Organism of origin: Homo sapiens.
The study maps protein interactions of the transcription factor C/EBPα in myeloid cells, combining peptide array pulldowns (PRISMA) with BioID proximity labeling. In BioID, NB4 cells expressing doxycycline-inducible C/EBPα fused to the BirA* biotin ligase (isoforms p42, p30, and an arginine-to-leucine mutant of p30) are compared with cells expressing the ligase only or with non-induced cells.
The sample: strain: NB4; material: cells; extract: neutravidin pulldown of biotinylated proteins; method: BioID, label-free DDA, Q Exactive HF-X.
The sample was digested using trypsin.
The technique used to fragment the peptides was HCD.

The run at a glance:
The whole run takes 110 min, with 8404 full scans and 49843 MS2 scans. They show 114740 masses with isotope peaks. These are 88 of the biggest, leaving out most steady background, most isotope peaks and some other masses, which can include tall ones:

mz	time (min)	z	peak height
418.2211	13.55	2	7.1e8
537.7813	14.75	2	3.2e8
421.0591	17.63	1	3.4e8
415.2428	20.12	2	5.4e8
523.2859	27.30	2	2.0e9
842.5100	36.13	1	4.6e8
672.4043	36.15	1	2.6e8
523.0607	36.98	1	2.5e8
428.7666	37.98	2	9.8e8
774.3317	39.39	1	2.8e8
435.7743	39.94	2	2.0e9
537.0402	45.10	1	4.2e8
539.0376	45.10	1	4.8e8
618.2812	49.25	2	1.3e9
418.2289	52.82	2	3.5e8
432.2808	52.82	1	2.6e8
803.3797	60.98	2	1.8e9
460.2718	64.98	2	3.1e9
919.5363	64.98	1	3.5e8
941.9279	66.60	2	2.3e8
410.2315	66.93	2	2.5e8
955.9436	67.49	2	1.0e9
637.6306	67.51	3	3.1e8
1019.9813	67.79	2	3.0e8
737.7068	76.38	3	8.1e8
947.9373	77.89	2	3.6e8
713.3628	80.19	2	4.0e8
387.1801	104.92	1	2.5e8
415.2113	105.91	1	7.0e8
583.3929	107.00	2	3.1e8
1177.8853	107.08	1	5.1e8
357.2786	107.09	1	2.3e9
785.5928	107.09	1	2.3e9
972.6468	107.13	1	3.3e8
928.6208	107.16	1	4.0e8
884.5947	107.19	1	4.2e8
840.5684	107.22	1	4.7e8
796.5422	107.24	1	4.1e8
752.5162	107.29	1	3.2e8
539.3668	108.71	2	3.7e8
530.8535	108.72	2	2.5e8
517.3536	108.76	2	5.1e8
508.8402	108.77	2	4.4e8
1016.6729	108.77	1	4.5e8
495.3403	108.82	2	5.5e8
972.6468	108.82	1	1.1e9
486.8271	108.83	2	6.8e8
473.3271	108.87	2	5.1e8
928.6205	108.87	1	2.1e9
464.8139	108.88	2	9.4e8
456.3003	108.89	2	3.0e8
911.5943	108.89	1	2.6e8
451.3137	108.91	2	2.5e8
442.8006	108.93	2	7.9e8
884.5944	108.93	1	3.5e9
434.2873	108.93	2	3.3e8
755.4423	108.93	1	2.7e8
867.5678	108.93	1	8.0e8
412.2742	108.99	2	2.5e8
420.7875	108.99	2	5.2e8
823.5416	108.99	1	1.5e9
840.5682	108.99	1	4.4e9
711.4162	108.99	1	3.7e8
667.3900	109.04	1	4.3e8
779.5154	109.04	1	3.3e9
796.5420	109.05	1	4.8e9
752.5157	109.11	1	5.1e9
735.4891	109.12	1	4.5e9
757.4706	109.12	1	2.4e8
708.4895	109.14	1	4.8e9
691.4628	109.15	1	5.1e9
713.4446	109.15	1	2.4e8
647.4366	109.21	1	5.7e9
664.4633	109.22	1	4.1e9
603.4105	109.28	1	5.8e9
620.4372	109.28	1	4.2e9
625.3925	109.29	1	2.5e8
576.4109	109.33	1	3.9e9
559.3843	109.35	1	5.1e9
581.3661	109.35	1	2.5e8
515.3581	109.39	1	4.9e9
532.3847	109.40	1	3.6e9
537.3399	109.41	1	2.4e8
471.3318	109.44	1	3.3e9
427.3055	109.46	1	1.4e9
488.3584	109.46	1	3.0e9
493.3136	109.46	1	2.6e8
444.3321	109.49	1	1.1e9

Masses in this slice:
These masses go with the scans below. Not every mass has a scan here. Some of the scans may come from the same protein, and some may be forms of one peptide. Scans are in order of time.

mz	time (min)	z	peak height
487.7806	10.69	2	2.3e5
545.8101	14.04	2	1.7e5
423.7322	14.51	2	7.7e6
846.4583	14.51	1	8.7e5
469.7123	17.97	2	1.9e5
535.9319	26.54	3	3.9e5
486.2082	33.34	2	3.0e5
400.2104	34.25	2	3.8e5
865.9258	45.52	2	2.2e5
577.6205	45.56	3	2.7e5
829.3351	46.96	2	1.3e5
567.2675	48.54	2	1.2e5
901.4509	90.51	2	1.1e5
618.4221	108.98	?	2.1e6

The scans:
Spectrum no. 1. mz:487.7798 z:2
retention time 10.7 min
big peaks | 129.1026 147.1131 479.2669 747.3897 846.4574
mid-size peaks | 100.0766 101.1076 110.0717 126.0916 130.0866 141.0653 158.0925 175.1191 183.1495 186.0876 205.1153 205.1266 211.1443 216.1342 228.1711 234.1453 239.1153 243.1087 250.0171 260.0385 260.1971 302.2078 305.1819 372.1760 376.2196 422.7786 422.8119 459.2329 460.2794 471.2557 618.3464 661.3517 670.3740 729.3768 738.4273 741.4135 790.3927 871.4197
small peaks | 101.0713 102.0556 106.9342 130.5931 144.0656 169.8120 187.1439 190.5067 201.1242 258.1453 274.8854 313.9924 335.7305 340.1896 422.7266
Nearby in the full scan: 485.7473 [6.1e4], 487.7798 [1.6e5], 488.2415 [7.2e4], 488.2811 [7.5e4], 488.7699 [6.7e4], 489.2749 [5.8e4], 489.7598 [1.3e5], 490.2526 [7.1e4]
Rank 1: KVEEIAASK (prob. 99%)
Fragment ions: 129.1026 (y1-H2O), 747.3897 (y7), 846.4574 (y8), 479.2669 (parent-NH3²⁺), 147.1131 (y1), 234.1453 (y2), 130.0866 (y1-NH3), 305.1819 (y3), 376.2196 (y4), 216.1342 (y2-H2O), 211.1443 (b2-NH3), 670.3740 (b6), 729.3768 (y7-H2O), 618.3464 (y6), 741.4135 (b7), 228.1711 (b2), 101.1076 (a1), 372.1760 (internal EEI), 102.0556 (imm E), 340.1896 (b3-NH3)

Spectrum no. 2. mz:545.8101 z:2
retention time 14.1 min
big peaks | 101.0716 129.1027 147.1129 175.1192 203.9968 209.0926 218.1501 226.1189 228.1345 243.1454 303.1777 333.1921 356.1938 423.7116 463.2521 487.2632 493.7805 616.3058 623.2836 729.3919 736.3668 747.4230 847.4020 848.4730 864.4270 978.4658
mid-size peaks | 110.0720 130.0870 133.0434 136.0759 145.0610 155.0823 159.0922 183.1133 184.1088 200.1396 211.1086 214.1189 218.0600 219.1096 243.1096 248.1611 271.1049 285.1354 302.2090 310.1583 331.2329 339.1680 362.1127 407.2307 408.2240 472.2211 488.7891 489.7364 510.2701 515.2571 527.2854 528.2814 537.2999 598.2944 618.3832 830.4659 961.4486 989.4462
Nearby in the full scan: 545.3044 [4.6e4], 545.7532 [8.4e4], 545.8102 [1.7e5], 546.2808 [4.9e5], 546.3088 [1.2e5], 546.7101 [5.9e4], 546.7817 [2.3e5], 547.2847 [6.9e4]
Rank 1: NKTESSLLAK (prob. 99%)
Fragment ions: 129.1027 (y1-H2O), 848.4730 (y8), 147.1129 (y1), 226.1189 (b2-NH3), 243.1454 (b2), 747.4230 (y7), 218.1501 (y2), 200.1396 (y2-H2O), 488.7891 (y9²⁺), 537.2999 (parent-NH3²⁺), 618.3832 (y6), 130.0870 (y1-NH3), 830.4659 (y8-H2O), 331.2329 (y3)
Probable second peptide in the scan: INQLC[+57.0215]SQTK, charge 2, m/z 546.28; its peaks: 228.1345 (b2), 248.1611 (y2), 356.1938 (b3), 463.2521 (y4), 623.2836 (y5), 736.3668 (y6), 864.4270 (y7), 978.4658 (y8)

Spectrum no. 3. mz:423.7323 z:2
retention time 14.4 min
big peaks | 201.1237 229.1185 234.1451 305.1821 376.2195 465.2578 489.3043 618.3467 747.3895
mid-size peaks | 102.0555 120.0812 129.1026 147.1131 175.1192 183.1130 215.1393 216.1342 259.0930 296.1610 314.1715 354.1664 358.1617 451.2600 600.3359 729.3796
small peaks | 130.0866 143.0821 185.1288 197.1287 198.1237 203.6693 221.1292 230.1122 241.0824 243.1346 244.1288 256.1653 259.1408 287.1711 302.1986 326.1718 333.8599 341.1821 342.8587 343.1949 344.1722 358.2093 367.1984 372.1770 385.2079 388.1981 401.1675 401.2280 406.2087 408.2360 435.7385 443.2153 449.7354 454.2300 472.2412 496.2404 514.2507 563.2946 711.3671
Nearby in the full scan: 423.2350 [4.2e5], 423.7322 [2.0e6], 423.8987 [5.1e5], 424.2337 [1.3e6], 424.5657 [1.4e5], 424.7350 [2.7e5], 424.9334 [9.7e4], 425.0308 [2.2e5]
Compared with scan 1, this peptide measures about 128.10 Da lighter. The peaks in common include scan 1's y1, y2, y3, y4, y6 and y7.
Rank 1: VEEIAASK (prob. 99%)
Fragment ions: 201.1237 (a2), 618.3467 (y6), 747.3895 (y7), 229.1185 (b2), 376.2195 (y4), 234.1451 (y2), 305.1821 (y3), 489.3043 (y5), 600.3359 (y6-H2O), 729.3796 (y7-H2O), 102.0555 (imm E), 358.1617 (b3), 147.1131 (y1), 314.1715 (internal EIA), 296.1610 (internal EIA-H2O), 129.1026 (y1-H2O), 259.0930 (internal EE), 216.1342 (y2-H2O), 354.1664 (internal EEI-H2O), 215.1393 (internal EI-CO), 385.2079 (internal EIAA), 130.0866 (y1-NH3), 372.1770 (internal EEI), 443.2153 (internal EEIA), 243.1346 (internal EI), 185.1288 (internal IA), 241.0824 (internal EE-H2O), 287.1711 (y3-H2O), 358.2093 (y4-H2O), 230.1122 (internal AAS), 143.0821 (internal AA), 256.1653 (internal IAA)

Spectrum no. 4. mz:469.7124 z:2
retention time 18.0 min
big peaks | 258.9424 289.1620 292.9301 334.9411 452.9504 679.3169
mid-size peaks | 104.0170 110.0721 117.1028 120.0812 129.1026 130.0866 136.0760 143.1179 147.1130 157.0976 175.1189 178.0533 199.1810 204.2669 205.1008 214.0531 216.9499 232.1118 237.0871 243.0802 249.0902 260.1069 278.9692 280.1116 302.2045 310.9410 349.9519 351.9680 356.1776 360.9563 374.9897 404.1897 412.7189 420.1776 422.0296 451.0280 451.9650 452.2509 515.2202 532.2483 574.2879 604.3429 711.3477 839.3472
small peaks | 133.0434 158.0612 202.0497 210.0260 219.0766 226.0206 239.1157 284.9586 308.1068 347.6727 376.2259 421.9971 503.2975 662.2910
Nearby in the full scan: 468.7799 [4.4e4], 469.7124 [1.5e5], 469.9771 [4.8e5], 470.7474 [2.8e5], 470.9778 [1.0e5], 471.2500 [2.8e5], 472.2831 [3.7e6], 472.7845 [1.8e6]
Rank 1: VC[+57.0215]FQDNR (prob. 99%)
Fragment ions: 679.3169 (y5), 289.1620 (y2), 839.3472 (y6), 120.0812 (imm F), 260.1069 (b2), 532.2483 (y4), 175.1189 (y1), 420.1776 (y6²⁺), 404.1897 (y3), 232.1118 (a2), 515.2202 (y4-NH3), 662.2910 (y5-NH3), 133.0434 (imm C(cam))

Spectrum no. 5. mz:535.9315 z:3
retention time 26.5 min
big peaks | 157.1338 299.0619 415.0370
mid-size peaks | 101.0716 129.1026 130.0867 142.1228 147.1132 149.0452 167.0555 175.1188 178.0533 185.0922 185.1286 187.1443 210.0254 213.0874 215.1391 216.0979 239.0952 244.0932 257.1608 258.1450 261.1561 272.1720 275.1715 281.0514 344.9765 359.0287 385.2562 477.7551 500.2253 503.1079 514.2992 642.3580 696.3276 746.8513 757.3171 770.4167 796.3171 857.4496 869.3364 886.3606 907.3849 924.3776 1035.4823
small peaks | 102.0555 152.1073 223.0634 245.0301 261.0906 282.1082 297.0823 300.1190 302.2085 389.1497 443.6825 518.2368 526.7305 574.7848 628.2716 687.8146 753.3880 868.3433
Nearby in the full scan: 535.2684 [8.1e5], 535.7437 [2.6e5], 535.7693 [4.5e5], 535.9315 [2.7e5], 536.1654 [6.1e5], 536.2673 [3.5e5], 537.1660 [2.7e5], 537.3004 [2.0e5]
Rank 1: LTNELKEEQEMNK (prob. 90%)
Fragment ions: 129.1026 (y1-H2O), 147.1132 (y1), 187.1443 (a2), 746.8513 (y12²⁺), 215.1391 (b2), 696.3276 (y11²⁺), 130.0867 (y1-NH3), 101.0716 (imm Q), 907.3849 (y7), 1035.4823 (y8), 261.1561 (y2), 574.7848 (y9²⁺), 102.0555 (imm E), 687.8146 (y11-NH3²⁺)
Probable second peptide in the scan: DPSQQELPR, charge 2, m/z 535.27; its peaks: 175.1188 (y1), 213.0874 (b2), 272.1720 (y2), 300.1190 (b3), 385.2562 (y3), 514.2992 (y4), 642.3580 (y5), 770.4167 (y6), 857.4496 (y7)

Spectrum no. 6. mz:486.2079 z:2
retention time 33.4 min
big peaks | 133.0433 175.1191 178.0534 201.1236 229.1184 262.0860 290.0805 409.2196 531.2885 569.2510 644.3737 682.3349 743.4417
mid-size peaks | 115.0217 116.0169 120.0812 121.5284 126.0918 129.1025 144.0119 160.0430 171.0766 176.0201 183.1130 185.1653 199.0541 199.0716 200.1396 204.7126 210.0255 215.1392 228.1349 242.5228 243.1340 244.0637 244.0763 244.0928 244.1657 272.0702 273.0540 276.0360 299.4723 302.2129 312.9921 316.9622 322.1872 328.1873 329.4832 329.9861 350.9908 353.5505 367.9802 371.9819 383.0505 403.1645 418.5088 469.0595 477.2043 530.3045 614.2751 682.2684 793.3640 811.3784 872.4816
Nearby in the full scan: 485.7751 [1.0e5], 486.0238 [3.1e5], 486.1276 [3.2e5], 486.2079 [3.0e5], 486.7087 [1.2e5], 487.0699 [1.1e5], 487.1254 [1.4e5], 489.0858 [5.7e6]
Rank 1: C[+57.0215]ELC[+57.0215]SFR (prob. 99%)
Fragment ions: 682.3349 (y5), 569.2510 (y4), 290.0805 (b2), 262.0860 (a2), 409.2196 (y3), 133.0433 (a1), 175.1191 (y1), 811.3784 (y6), 477.2043 (parent-H2O²⁺), 793.3640 (y6-H2O), 403.1645 (b3), 120.0812 (imm F), 243.1340 (internal EL), 322.1872 (y2), 215.1392 (internal EL-CO), 272.0702 (b2-H2O)
Probable second peptide in the scan: VEVIVQER, charge 2, m/z 486.28; its peaks: 229.1184 (b2), 328.1873 (b3), 531.2885 (y4), 644.3737 (y5), 743.4417 (y6), 872.4816 (y7)

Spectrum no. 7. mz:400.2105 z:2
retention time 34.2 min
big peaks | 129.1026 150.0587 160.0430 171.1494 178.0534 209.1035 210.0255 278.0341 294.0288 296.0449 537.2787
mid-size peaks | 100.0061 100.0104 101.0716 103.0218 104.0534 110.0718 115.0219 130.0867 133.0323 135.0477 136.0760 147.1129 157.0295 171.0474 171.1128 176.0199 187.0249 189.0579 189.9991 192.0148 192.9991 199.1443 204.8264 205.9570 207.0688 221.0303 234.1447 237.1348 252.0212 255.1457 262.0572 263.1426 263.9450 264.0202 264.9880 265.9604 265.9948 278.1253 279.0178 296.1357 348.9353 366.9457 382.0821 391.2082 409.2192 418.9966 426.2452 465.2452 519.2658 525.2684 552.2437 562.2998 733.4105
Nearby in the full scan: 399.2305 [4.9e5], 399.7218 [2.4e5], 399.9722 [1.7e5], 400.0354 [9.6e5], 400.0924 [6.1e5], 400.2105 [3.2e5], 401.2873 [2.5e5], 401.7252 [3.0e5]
Rank 1: AHSIQIM (prob. 95%)
Fragment ions: 150.0587 (y1), 537.2787 (b5), 209.1035 (b2), 104.0534 (imm M), 296.1357 (b3), 110.0718 (imm H), 409.2192 (b4), 519.2658 (b5-H2O), 263.1426 (y2), 101.0716 (imm Q), 278.1253 (b3-H2O)

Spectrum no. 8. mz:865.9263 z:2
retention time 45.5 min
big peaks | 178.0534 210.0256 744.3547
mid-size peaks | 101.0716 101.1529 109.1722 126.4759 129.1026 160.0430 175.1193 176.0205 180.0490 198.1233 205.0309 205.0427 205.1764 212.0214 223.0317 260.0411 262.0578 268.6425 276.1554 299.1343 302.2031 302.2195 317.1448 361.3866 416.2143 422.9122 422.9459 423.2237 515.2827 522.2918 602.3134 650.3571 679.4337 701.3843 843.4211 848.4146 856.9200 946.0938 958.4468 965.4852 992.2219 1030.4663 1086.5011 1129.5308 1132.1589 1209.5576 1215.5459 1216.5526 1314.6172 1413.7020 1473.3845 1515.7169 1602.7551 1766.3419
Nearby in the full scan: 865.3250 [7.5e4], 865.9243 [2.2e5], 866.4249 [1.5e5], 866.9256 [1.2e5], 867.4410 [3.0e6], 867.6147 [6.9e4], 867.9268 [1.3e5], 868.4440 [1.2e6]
Rank 1: KSSGEIVYC[+57.0215]GQVFEK (prob. 99%)
Fragment ions: 1030.4663 (y8), 101.0716 (imm Q), 1129.5308 (y9), 856.9200 (parent-H2O²⁺), 701.3843 (b7), 423.2237 (y3), 129.1026 (y1-H2O), 602.3134 (b6), 1602.7551 (y14), 1515.7169 (y13), 1209.5576 (b11), 276.1554 (y2), 522.2918 (y4), 198.1233 (b2-H2O), 650.3571 (y5)

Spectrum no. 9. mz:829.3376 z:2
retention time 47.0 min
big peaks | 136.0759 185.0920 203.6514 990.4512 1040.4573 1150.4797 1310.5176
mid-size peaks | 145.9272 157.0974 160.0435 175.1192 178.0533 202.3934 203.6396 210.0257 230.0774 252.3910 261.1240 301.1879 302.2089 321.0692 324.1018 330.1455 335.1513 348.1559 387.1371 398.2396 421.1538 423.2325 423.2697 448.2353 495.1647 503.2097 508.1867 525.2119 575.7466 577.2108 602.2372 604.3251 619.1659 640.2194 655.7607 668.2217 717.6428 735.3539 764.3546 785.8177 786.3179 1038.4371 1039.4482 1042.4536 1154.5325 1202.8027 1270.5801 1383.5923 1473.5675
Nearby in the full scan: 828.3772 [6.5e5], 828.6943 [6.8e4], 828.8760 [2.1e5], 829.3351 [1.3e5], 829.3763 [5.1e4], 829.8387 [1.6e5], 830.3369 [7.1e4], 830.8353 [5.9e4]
Rank 1: SPYC[+57.0215]C[+57.0215]PEC[+57.0215]GVLC[+57.0215]R (prob. 99%)
Fragment ions: 990.4512 (y8), 136.0759 (imm Y), 1150.4797 (y9), 1310.5176 (y10), 185.0920 (b2), 508.1867 (b4), 157.0974 (a2), 786.3179 (y12²⁺ iso1), 348.1559 (b3), 448.2353 (y3), 1473.5675 (y11), 330.1455 (b3-H2O), 175.1192 (y1), 764.3546 (y6), 668.2217 (b5), 421.1538 (internal PYC[+57.0215]), 785.8177 (y12²⁺), 575.7466 (y9²⁺), 335.1513 (y2), 261.1240 (internal PY), 604.3251 (y5), 321.0692 (internal C[+57.0215]C[+57.0215]), 655.7607 (y10²⁺), 324.1018 (internal YC[+57.0215]), 640.2194 (a5), 387.1371 (internal C[+57.0215]PE)

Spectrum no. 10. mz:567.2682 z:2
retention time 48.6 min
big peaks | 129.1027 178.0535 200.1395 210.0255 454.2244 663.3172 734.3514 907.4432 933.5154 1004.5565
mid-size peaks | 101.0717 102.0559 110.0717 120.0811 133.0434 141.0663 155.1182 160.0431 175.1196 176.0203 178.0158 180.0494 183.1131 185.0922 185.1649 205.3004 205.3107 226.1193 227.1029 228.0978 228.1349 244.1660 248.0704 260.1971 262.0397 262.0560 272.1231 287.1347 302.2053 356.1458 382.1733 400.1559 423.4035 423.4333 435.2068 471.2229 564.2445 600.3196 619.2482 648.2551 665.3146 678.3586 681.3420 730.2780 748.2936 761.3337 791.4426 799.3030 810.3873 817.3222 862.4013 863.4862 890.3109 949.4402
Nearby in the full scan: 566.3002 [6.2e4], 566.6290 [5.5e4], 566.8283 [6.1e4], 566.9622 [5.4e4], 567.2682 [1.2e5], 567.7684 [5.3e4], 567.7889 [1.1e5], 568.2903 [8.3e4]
Rank 1: [+42.0106]-AASQAVEEMR (prob. 99%)
Fragment ions: 734.3514 (y6), 663.3172 (y5), 175.1196 (y1), 564.2445 (y4), 185.0922 (b2), 862.4013 (y7), 949.4402 (y8), 101.0717 (imm Q), 471.2229 (b5), 382.1733 (b4-H2O), 435.2068 (y3), 272.1231 (b3), 102.0559 (imm E)

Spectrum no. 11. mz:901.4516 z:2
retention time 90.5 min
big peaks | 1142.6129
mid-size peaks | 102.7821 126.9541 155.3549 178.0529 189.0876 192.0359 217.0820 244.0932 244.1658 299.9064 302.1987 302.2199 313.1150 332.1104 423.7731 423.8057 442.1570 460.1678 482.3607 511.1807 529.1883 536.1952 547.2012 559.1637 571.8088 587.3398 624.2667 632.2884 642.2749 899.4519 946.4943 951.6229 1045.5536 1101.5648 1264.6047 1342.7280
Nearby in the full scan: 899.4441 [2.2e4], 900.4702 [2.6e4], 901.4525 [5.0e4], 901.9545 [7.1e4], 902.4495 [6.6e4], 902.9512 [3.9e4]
Rank 1: SEDGASLPVMDLTELPK (prob. 99%)
Fragment ions: 1142.6129 (y10), 1342.7280 (y12), 244.0932 (internal DGA), 571.8088 (y10²⁺), 642.2749 (b7-H2O), 442.1570 (b5-H2O), 217.0820 (b2), 189.0876 (a2), 587.3398 (y5), 547.2012 (b6), 244.1658 (y2), 1045.5536 (y9), 529.1883 (b6-H2O), 946.4943 (y8), 332.1104 (b3), 460.1678 (b5)

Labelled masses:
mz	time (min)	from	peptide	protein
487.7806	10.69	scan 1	KVEEIAASK	RPL18A
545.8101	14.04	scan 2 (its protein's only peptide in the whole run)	NKTESSLLAK	TTK (rests on one peptide)
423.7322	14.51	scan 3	VEEIAASK	RPL18A
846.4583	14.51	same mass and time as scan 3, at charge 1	VEEIAASK	RPL18A
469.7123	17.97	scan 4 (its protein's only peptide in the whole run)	VC[+57.0215]FQDNR	KIAA1958 (rests on one peptide)
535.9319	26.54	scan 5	LTNELKEEQEMNK	BRAP
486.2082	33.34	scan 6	C[+57.0215]ELC[+57.0215]SFR	IKZF5
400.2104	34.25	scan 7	AHSIQIM	RPL18A
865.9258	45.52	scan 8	KSSGEIVYC[+57.0215]GQVFEK	RPL18A
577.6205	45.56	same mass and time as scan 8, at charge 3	KSSGEIVYC[+57.0215]GQVFEK	RPL18A
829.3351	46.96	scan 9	SPYC[+57.0215]C[+57.0215]PEC[+57.0215]GVLC[+57.0215]R	ZNF592
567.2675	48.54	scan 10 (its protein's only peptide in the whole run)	[+42.0106]-AASQAVEEMR	POLR1C (rests on one peptide)
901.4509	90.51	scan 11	SEDGASLPVMDLTELPK	BRAP
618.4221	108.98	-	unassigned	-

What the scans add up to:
- Scans 1, 3, 7 and 8: 4 peptides of Large ribosomal subunit protein eL20 (RPL18A, Q02543). These scans cover residues 56-70 and 121-136 of its 176 residues.
- Scans 5 and 11: 2 peptides of BRCA1-associated protein (BRAP, Q7Z569). These scans cover residues 247-263 and 483-495 of its 592 residues.